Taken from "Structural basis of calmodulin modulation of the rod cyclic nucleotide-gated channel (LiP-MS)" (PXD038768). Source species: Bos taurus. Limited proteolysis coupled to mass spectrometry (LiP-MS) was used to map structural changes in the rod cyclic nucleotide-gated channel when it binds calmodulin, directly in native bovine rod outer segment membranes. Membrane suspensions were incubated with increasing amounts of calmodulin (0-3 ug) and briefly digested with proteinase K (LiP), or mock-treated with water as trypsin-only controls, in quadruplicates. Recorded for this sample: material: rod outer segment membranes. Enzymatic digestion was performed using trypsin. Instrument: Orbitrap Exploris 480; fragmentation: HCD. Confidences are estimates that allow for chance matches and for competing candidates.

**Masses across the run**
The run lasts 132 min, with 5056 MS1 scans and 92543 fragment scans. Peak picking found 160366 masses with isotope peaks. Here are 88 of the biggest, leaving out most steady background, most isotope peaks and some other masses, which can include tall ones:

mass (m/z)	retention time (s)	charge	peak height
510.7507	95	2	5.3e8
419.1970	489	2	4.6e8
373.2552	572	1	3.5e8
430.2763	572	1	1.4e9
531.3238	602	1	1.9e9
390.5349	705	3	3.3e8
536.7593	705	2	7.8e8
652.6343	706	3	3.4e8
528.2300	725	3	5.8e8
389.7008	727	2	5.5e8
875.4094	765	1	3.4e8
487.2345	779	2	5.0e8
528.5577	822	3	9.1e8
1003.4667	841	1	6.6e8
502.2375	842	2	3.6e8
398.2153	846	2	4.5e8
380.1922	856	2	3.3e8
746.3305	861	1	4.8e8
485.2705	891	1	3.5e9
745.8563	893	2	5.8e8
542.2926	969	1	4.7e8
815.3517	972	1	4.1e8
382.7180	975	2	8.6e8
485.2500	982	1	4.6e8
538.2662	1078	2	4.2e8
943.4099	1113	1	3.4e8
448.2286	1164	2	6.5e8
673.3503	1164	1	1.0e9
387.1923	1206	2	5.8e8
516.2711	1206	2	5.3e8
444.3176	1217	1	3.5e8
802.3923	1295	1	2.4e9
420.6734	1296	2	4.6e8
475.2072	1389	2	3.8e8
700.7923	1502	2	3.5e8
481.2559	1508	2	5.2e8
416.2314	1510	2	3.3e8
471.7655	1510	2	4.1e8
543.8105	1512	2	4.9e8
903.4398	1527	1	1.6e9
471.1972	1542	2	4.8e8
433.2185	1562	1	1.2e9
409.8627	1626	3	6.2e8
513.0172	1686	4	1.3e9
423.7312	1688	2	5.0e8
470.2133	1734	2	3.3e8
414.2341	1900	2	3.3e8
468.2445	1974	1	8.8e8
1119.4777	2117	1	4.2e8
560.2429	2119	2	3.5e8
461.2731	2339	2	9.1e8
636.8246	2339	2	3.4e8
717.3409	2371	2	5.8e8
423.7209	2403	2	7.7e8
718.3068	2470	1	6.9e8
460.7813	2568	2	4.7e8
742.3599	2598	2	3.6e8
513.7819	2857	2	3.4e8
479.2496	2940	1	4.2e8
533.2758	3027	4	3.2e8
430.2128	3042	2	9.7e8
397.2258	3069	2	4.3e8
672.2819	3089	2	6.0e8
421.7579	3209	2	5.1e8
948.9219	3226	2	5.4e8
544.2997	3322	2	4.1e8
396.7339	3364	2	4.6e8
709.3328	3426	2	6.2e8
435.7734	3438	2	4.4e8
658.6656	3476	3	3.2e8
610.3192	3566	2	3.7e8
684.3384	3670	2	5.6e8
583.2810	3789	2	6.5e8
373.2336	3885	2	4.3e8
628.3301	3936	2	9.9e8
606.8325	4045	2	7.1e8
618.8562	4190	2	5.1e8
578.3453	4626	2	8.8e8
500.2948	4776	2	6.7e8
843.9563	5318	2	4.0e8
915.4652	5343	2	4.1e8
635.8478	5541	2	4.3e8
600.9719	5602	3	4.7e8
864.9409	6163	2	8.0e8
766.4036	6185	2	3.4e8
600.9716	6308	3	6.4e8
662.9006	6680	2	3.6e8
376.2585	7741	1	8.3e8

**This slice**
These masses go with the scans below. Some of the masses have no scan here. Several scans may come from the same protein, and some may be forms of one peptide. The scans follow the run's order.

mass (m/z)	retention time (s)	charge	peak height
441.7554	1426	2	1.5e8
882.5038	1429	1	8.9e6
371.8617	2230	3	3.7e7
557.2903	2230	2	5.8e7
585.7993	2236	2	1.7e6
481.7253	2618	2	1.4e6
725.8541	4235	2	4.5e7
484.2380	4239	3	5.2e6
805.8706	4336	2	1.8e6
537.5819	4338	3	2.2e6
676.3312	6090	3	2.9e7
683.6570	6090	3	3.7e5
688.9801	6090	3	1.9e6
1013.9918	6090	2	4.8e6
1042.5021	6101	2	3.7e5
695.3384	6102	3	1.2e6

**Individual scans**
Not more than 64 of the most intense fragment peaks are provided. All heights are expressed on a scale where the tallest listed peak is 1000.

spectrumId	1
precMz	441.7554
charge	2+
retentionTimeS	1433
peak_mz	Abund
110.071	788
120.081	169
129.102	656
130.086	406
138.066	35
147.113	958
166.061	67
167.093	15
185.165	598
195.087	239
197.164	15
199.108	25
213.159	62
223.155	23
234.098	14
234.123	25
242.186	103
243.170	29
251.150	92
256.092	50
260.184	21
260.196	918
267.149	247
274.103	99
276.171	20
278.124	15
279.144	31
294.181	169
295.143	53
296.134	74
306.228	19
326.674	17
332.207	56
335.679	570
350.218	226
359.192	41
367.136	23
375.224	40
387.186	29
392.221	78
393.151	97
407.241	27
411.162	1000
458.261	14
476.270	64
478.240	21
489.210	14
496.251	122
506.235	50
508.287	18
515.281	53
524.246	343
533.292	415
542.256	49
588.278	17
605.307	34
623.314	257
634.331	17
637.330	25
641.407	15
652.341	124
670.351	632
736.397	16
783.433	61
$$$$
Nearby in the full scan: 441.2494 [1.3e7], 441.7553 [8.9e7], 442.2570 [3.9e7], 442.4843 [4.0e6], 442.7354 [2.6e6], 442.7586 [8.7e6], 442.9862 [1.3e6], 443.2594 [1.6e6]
Peptide candidates: {"VIHGTDLK": "99%"}
Source protein: Sodium/potassium-transporting ATPase subunit alpha (ATP1A3, A0A3Q1N346)
Matched peaks: 147.113 y1 | 260.196 y2 | 375.224 y3 | 476.270 y4 | 533.292 y5 | 267.149 y5++ | 670.351 y6 | 335.679 y6++ | 783.433 y7 | 392.221 y7++ | 213.159 b2 | 350.218 b3 | 407.241 b4 | 508.287 b5 | 623.314 b6 | 736.397 b7 | 129.102 y1-H2O | 130.086 y1-NH3 | 242.186 y2-H2O | 243.170 y2-NH3 | 458.261 y4-H2O | 515.281 y5-H2O | 652.341 y6-H2O | 326.674 y6-H2O++ | 332.207 b3-H2O | 605.307 b6-H2O | 185.165 a2 | 167.093 internal-HG-CO | 195.087 internal-HG | 223.155 internal-IH-CO | 251.150 internal-IH | 256.092 internal-GTD-H2O | 274.103 internal-GTD | 278.124 internal-HGT-H2O | 296.134 internal-HGT | 387.186 internal-GTDL | 411.162 internal-HGTD | 110.071 imm(H)

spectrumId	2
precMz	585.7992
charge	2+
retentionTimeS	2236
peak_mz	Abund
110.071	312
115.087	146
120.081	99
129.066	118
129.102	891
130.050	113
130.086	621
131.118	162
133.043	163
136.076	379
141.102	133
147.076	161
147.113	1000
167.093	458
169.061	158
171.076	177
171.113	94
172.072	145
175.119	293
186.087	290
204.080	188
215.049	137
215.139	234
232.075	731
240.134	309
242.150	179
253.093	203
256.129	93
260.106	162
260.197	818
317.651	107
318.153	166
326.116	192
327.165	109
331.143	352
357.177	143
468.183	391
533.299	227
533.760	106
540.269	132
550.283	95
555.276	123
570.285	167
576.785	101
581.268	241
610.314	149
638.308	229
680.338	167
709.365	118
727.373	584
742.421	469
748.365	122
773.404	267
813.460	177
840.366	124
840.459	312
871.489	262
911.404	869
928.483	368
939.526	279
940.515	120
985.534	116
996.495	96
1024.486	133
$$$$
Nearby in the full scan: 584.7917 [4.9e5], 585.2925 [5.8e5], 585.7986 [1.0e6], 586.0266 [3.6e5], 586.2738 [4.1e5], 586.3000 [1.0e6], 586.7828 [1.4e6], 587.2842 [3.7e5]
Against scan 1, this peptide measures about 288.09 Da heavier. Recurring here: that scan's y1 and y2. Moved by the same mass: scan 1's b3 to 638.308 (b5 here), b6 to 911.404 (b8 here), b7 to 1024.486 (b9 here).
Peptide candidates: {"AC[Carbamidomethyl]VIH[Carbamidomethyl]GTDLK": "70%", "something unlisted": "30%"}
Source protein: Sodium/potassium-transporting ATPase subunit alpha (ATP1A3, A0A3Q1N346), if the peptide is right
Matched peaks: 147.113 y1 | 260.197 y2 | 727.373 y6 | 840.459 y7 | 939.526 y8 | 550.283 y9++ | 232.075 b2 | 331.143 b3 | 638.308 b5 | 911.404 b8 | 1024.486 b9 | 129.102 y1-H2O | 130.086 y1-NH3 | 709.365 y6-H2O | 204.080 a2 | 610.314 a5 | 996.495 a9 | 260.106 internal-C[Carbamidomethyl]V | 468.183 internal-H[Carbamidomethyl]GTD | 110.071 imm(H) | 133.043 imm(C(cam))

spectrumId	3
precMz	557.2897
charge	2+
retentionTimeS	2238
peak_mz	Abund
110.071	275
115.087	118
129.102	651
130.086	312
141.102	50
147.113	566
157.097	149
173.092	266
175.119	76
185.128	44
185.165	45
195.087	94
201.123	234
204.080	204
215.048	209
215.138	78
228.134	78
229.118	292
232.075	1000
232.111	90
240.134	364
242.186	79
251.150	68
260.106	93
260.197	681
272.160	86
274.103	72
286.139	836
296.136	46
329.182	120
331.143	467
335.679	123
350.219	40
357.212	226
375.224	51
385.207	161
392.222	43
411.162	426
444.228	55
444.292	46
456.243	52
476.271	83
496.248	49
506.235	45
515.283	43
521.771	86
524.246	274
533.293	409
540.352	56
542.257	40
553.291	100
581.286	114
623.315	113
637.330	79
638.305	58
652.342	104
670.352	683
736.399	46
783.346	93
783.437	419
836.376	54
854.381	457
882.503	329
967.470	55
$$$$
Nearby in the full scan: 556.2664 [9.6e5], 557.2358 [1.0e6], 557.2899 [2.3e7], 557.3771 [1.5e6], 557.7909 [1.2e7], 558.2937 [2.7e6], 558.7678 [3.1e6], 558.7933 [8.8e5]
Against scan 1, this peptide measures about 231.07 Da heavier. The peaks in common include that scan's y2, y3, y4, y5, y6, y6++, y7 and y7++. Shifted by that mass: scan 1's b2 to 444.228 (b4 here), b3 to 581.286 (b5 here), b4 to 638.305 (b6 here), b6 to 854.381 (b8 here), b7 to 967.470 (b9 here).
Peptide candidates: {"AC[Carbamidomethyl]VIHGTDLK": "99%"}
Source protein: Sodium/potassium-transporting ATPase subunit alpha (ATP1A3, A0A3Q1N346)
Matched peaks: 147.113 y1 | 260.197 y2 | 375.224 y3 | 476.271 y4 | 533.293 y5 | 670.352 y6 | 335.679 y6++ | 783.437 y7 | 392.222 y7++ | 882.503 y8 | 521.771 y9++ | 232.075 b2 | 331.143 b3 | 444.228 b4 | 581.286 b5 | 638.305 b6 | 854.381 b8 | 967.470 b9 | 129.102 y1-H2O | 130.086 y1-NH3 | 242.186 y2-H2O | 357.212 y3-H2O | 515.283 y5-H2O | 652.342 y6-H2O | 836.376 b8-H2O | 204.080 a2 | 553.291 a5 | 195.087 internal-HG | 201.123 internal-DL-CO | 229.118 internal-DL | 232.111 internal-C[Carbamidomethyl]V-CO | 251.150 internal-IH | 260.106 internal-C[Carbamidomethyl]V | 274.103 internal-GTD | 296.136 internal-HGT | 350.219 internal-VIH | 411.162 internal-HGTD | 110.071 imm(H)

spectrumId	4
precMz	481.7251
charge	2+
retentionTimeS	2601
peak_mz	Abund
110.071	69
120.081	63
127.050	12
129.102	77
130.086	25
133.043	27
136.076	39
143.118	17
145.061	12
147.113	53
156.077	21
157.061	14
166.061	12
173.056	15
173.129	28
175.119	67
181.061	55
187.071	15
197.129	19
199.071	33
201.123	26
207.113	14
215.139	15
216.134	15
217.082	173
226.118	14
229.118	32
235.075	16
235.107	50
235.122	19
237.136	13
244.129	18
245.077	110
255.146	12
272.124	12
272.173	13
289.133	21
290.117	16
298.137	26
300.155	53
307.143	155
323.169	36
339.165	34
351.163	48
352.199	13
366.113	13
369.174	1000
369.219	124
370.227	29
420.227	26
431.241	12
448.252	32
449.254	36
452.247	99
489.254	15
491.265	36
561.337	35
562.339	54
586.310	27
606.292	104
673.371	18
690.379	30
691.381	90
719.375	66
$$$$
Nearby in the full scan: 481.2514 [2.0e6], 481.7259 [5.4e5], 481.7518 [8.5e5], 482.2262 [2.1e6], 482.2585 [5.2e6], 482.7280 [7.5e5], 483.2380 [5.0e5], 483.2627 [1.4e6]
Peptide candidates: {"M[Oxidation]SMIDPPR": "50%", "MSM[Oxidation]IDPPR": "5%", "something unlisted": "45%"}
The doubt is over which residue is modified.
Source protein: Sodium/potassium-transporting ATPase subunit alpha (ATP1A3, A0A3Q1N346), if the peptide is right
Matched peaks (first sequence): 175.119 y1 | 272.173 y2 | 369.219 y3 | 235.075 b2 | 366.113 b3 | 255.146 y2-NH3 | 352.199 y3-NH3

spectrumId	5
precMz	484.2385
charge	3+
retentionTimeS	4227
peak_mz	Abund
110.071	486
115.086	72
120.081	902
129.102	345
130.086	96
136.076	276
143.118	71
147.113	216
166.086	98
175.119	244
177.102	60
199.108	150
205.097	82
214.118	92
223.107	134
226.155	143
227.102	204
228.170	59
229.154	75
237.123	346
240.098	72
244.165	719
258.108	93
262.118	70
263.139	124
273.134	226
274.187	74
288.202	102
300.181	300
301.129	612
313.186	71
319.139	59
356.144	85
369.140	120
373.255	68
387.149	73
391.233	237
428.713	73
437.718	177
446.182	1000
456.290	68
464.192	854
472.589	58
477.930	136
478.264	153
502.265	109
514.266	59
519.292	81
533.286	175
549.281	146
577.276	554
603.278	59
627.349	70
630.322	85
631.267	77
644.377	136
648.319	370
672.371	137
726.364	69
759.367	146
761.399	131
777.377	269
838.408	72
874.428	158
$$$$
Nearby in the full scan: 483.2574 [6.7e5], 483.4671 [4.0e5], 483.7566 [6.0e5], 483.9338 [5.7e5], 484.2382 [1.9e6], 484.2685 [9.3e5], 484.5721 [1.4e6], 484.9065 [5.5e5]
Peptide candidates: {"HYYLPEEQFPK": "99%"}
Source protein: Sodium/potassium-transporting ATPase subunit alpha (ATP1A3, A0A3Q1N346)
Matched peaks: 147.113 y1 | 244.165 y2 | 391.233 y3 | 519.292 y4 | 777.377 y6 | 874.428 y7 | 437.718 y7++ | 301.129 b2 | 464.192 b3 | 577.276 b4 | 129.102 y1-H2O | 130.086 y1-NH3 | 226.155 y2-H2O | 502.265 y4-NH3 | 630.322 y5-H2O | 759.367 y6-H2O | 428.713 y7-H2O++ | 648.319 y10-H2O++ | 446.182 b3-H2O | 273.134 a2 | 549.281 a4 | 199.108 internal-PE-CO | 227.102 internal-PE | 240.098 internal-EQ-H2O | 258.108 internal-EQ | 356.144 internal-PEE | 369.140 internal-EEQ-H2O | 387.149 internal-EEQ | 631.267 internal-PEEQF | 110.071 imm(H) | 120.081 imm(F) | 136.076 imm(Y)

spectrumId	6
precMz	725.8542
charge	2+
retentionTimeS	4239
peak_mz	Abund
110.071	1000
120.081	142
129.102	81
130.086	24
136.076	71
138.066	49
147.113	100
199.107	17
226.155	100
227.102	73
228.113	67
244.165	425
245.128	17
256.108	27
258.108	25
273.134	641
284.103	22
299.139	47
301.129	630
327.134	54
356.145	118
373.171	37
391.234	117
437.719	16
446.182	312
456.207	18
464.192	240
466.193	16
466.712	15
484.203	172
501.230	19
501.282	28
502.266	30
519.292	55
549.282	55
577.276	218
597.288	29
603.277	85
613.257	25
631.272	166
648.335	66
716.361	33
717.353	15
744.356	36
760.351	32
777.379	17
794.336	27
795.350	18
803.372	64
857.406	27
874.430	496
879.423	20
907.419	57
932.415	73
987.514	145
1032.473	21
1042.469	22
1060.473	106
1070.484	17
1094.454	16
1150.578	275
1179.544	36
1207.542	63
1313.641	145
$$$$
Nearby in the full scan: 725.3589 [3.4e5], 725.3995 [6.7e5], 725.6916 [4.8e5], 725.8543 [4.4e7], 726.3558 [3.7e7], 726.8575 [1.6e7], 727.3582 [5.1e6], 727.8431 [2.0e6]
The same neutral mass as scan 5, at another charge and at about the same time. Recurring here: that scan's b4, y1, y2, y3, y4, y6, y7 and y7++.
Peptide candidates: {"HYYLPEEQFPK": "99%"}
Source protein: Sodium/potassium-transporting ATPase subunit alpha (ATP1A3, A0A3Q1N346)
Matched peaks: 147.113 y1 | 244.165 y2 | 391.234 y3 | 519.292 y4 | 648.335 y5 | 777.379 y6 | 874.430 y7 | 437.719 y7++ | 987.514 y8 | 1150.578 y9 | 1313.641 y10 | 301.129 b2 | 464.192 b3 | 577.276 b4 | 803.372 b6 | 932.415 b7 | 466.712 b7++ | 1060.473 b8 | 1207.542 b9 | 129.102 y1-H2O | 130.086 y1-NH3 | 226.155 y2-H2O | 501.282 y4-H2O | 502.266 y4-NH3 | 760.351 y6-NH3 | 857.406 y7-NH3 | 446.182 b3-H2O | 1042.469 b8-H2O | 273.134 a2 | 549.282 a4 | 1032.473 a8 | 1179.544 a9 | 199.107 internal-PE-CO | 227.102 internal-PE | 245.128 internal-FP | 258.108 internal-EQ | 299.139 internal-YY-CO | 327.134 internal-YY | 356.145 internal-PEE | 484.203 internal-PEEQ | 631.272 internal-PEEQF | 110.071 imm(H) | 120.081 imm(F) | 136.076 imm(Y)

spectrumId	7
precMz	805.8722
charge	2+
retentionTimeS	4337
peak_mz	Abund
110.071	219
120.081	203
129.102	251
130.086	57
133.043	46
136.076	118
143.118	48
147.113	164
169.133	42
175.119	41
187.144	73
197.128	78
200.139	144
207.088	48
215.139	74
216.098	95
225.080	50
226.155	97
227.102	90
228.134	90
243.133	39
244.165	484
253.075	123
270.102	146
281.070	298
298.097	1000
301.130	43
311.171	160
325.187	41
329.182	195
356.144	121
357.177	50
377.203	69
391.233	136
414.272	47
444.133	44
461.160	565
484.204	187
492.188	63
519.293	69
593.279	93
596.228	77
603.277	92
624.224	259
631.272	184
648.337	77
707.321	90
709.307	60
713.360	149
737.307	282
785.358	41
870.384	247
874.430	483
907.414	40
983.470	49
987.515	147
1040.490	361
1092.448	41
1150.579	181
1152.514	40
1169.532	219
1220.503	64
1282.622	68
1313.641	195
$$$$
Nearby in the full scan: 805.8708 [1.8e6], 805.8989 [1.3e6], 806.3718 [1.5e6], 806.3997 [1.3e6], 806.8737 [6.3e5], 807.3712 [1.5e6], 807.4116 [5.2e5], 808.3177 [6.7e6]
Compared with scan 6, this peptide measures about 160.04 Da heavier. Shared peaks include scan 6's y2, y3, y4, y5, y7, y8, y9 and y10. Shifted by that mass: that scan's b2 to 461.160 (b3 here), b3 to 624.224 (b4 here), b4 to 737.307 (b5 here), b7 to 1092.448 (b8 here), b8 to 1220.503 (b9 here).
Peptide candidates: {"C[Carbamidomethyl]HYYLPEEQFPK": "99%"}
Source protein: Sodium/potassium-transporting ATPase subunit alpha (ATP1A3, A0A3Q1N346)
Matched peaks: 147.113 y1 | 244.165 y2 | 391.233 y3 | 519.293 y4 | 648.337 y5 | 874.430 y7 | 987.515 y8 | 1150.579 y9 | 1313.641 y10 | 298.097 b2 | 461.160 b3 | 624.224 b4 | 737.307 b5 | 1092.448 b8 | 1220.503 b9 | 129.102 y1-H2O | 130.086 y1-NH3 | 226.155 y2-H2O | 133.043 a1 | 270.102 a2 | 596.228 a4 | 709.307 a5 | 227.102 internal-PE | 301.130 internal-HY | 356.144 internal-PEE | 484.204 internal-PEEQ | 631.272 internal-PEEQF | 110.071 imm(H) | 120.081 imm(F) | 136.076 imm(Y)

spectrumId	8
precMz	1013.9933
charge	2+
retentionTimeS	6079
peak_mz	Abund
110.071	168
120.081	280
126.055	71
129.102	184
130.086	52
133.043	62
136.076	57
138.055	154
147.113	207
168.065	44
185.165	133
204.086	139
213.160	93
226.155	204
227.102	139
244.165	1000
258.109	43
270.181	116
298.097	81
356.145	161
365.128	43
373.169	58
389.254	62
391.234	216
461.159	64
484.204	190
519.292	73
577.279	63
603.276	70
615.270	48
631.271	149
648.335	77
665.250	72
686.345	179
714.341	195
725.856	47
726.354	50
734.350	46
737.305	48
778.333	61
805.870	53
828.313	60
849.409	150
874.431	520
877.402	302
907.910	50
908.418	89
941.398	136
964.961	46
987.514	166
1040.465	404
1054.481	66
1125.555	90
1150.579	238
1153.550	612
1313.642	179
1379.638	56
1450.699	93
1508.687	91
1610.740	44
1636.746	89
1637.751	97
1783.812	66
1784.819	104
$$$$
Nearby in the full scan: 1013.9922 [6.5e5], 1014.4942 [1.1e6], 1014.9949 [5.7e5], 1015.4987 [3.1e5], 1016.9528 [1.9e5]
Against scan 7, the neutral mass is about 416.24 Da heavier. Recurring here: that scan's y2, y3, y4, y5, y7, y8, y9 and y10. Moved by the same mass: scan 7's b2 to 714.341 (b6 here), b3 to 877.402 (b7 here), b4 to 1040.465 (b8 here), b5 to 1153.550 (b9 here), b8 to 1508.687 (b12 here).
Peptide candidates: {"VLGFC[Carbamidomethyl]HYYLPEEQFPK": "99%"}
Source protein: Sodium/potassium-transporting ATPase subunit alpha (ATP1A3, A0A3Q1N346)
Matched peaks: 147.113 y1 | 244.165 y2 | 391.234 y3 | 519.292 y4 | 648.335 y5 | 874.431 y7 | 987.514 y8 | 1150.579 y9 | 1313.642 y10 | 1450.699 y11 | 725.856 y11++ | 1610.740 y12 | 805.870 y12++ | 907.910 y14++ | 213.160 b2 | 270.181 b3 | 577.279 b5 | 714.341 b6 | 877.402 b7 | 1040.465 b8 | 1153.550 b9 | 1379.638 b11 | 1508.687 b12 | 1636.746 b13 | 1783.812 b14 | 129.102 y1-H2O | 130.086 y1-NH3 | 226.155 y2-H2O | 185.165 a2 | 686.345 a6 | 849.409 a7 | 1125.555 a9 | 227.102 internal-PE | 258.109 internal-EQ | 298.097 internal-C[Carbamidomethyl]H | 356.145 internal-PEE | 365.128 internal-GFC[Carbamidomethyl] | 461.159 internal-C[Carbamidomethyl]HY | 484.204 internal-PEEQ | 631.271 internal-PEEQF | 110.071 imm(H) | 120.081 imm(F) | 133.043 imm(C(cam)) | 136.076 imm(Y) | 726.354 y11++ M+1 | 908.418 y14++ M+1 | 1637.751 b13 M+1 | 1784.819 b14 M+1

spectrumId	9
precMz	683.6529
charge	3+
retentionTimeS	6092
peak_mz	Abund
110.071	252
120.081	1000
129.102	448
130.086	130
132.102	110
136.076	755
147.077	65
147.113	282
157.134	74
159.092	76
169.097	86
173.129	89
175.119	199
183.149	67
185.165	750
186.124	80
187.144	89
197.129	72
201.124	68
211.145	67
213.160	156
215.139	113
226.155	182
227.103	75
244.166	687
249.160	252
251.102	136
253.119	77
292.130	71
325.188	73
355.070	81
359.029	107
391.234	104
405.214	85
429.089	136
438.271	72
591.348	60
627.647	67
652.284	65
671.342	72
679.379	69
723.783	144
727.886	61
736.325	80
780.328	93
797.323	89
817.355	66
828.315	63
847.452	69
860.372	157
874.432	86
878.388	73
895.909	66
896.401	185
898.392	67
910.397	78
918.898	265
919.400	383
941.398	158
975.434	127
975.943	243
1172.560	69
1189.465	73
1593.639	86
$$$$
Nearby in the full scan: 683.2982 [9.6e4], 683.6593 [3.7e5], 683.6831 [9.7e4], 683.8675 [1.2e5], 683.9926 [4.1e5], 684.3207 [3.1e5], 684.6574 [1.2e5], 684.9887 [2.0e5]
Peptide candidates: {"VLGFC[Carbamidomethyl]HYYLPEEQFPK plus a sodium ion in place of a proton (+21.982 Da), site not determined": "40%", "something unlisted": "60%"}
Source protein: Sodium/potassium-transporting ATPase subunit alpha (ATP1A3, A0A3Q1N346), if the peptide is right
Matched peaks: 147.113 y1 | 244.166 y2 | 391.234 y3 | 1172.560 y9 | 918.898 y14++ | 213.160 b2 | 129.102 y1-H2O | 130.086 y1-NH3 | 226.155 y2-H2O | 910.397 y14-NH3++ | 185.165 a2 | 183.149 internal-LP-CO | 211.145 internal-LP | 110.071 imm(H) | 120.081 imm(F) | 136.076 imm(Y) | 919.400 y14++ M+1

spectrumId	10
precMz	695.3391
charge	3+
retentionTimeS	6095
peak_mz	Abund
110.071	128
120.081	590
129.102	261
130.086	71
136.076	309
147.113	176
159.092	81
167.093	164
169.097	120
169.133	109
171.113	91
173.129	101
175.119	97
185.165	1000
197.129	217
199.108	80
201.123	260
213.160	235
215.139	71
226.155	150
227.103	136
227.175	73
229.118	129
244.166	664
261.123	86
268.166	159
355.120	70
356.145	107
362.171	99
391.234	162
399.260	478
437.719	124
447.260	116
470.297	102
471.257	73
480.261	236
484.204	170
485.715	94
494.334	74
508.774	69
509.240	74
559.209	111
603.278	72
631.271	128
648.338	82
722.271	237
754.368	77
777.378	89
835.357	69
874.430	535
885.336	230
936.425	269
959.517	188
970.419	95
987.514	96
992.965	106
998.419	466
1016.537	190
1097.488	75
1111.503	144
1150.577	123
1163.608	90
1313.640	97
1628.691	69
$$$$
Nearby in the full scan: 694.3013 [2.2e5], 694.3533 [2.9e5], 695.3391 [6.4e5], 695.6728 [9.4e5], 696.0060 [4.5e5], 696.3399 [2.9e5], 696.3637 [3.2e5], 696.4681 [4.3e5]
Relative to scan 8, the neutral mass is about 57.02 Da heavier. The peaks in common include scan 8's y1, y2, y3, y5, y7, y8, y9 and y10. Moved by the same mass, divided by the ion's charge: scan 8's b8 to 1097.488, y11++ to 754.368, y14++ to 936.425.
Peptide candidates: {"VLGFC[Carbamidomethyl]H[Carbamidomethyl]YYLPEEQFPK": "90%"}
Source protein: Sodium/potassium-transporting ATPase subunit alpha (ATP1A3, A0A3Q1N346)
Matched peaks: 147.113 y1 | 244.166 y2 | 391.234 y3 | 648.338 y5 | 777.378 y6 | 874.430 y7 | 437.719 y7++ | 987.514 y8 | 1150.577 y9 | 1313.640 y10 | 754.368 y11++ | 936.425 y14++ | 992.965 y15++ | 213.160 b2 | 1097.488 b8 | 129.102 y1-H2O | 130.086 y1-NH3 | 226.155 y2-H2O | 185.165 a2 | 171.113 internal-LG | 199.108 internal-PE-CO | 227.103 internal-PE | 355.120 internal-C[Carbamidomethyl]H[Carbamidomethyl] | 356.145 internal-PEE | 484.204 internal-PEEQ | 559.209 internal-GFC[Carbamidomethyl]H[Carbamidomethyl] | 631.271 internal-PEEQF | 110.071 imm(H) | 120.081 imm(F) | 136.076 imm(Y)

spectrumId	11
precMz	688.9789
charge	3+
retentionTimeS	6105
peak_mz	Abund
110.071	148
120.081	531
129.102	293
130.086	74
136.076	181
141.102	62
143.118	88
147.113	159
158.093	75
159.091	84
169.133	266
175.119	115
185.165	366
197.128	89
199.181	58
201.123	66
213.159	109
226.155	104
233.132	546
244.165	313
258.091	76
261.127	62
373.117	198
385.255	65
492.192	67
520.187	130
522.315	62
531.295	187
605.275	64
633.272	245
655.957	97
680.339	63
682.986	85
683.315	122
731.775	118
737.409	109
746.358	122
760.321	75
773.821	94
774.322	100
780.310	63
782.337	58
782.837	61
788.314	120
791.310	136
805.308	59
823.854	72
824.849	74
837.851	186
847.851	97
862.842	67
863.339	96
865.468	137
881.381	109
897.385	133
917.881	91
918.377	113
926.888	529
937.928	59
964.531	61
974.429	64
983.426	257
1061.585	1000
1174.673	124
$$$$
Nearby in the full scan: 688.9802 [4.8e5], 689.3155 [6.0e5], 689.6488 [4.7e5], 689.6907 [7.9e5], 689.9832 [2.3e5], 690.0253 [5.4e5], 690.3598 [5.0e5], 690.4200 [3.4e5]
Peptide candidates: {"VLGFC[Carbamidomethyl]HYYLPEEQFPK, carrying a calcium ion in place of two protons (+37.947 Da) at an undetermined site": "40%", "something unlisted": "60%"}
Source protein: Sodium/potassium-transporting ATPase subunit alpha (ATP1A3, A0A3Q1N346), if the peptide is right
Matched peaks: 147.113 y1 | 244.165 y2 | 824.849 y12++ | 926.888 y14++ | 983.426 y15++ | 655.957 y15+++ | 213.159 b2 | 773.821 b12++ | 837.851 b13++ | 129.102 y1-H2O | 130.086 y1-NH3 | 226.155 y2-H2O | 917.881 y14-H2O++ | 918.377 y14-NH3++ | 974.429 y15-H2O++ | 185.165 a2 | 110.071 imm(H) | 120.081 imm(F) | 136.076 imm(Y) | 774.322 b12++ M+1

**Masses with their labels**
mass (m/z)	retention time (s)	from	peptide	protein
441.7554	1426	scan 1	VIHGTDLK	ATP1A3
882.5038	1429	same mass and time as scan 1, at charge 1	VIHGTDLK	ATP1A3
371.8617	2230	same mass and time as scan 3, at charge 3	AC[Carbamidomethyl]VIHGTDLK	ATP1A3
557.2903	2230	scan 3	AC[Carbamidomethyl]VIHGTDLK	ATP1A3
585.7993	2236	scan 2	AC[Carbamidomethyl]VIH[Carbamidomethyl]GTDLK (uncertain)	ATP1A3, if the peptide is right
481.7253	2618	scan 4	M[Oxidation]SMIDPPR (uncertain)	ATP1A3, if the peptide is right
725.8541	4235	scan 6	HYYLPEEQFPK	ATP1A3
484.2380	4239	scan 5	HYYLPEEQFPK	ATP1A3
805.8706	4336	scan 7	C[Carbamidomethyl]HYYLPEEQFPK	ATP1A3
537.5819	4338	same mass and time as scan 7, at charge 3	C[Carbamidomethyl]HYYLPEEQFPK	ATP1A3
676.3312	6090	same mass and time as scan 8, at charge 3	VLGFC[Carbamidomethyl]HYYLPEEQFPK	ATP1A3
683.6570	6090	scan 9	VLGFC[Carbamidomethyl]HYYLPEEQFPK plus a sodium ion in place of a proton (+21.982 Da), site not determined (only a guess)	ATP1A3, if the peptide is right
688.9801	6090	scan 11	VLGFC[Carbamidomethyl]HYYLPEEQFPK and a calcium ion in place of two protons (+37.947 Da), position not fixed by the fragments (only a guess)	ATP1A3, if the peptide is right
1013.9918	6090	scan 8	VLGFC[Carbamidomethyl]HYYLPEEQFPK	ATP1A3
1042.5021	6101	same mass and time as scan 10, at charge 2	VLGFC[Carbamidomethyl]H[Carbamidomethyl]YYLPEEQFPK	ATP1A3
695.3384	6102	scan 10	VLGFC[Carbamidomethyl]H[Carbamidomethyl]YYLPEEQFPK	ATP1A3

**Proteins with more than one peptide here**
- Scans 1, 3, 5, 6, 7, 8 and 10: 5 peptides of Sodium/potassium-transporting ATPase subunit alpha (ATP1A3, A0A3Q1N346). These scans cover residues 543-558 and 653-662 of its 1014 residues. Scans 2, 4, 9 and 11 may belong here too.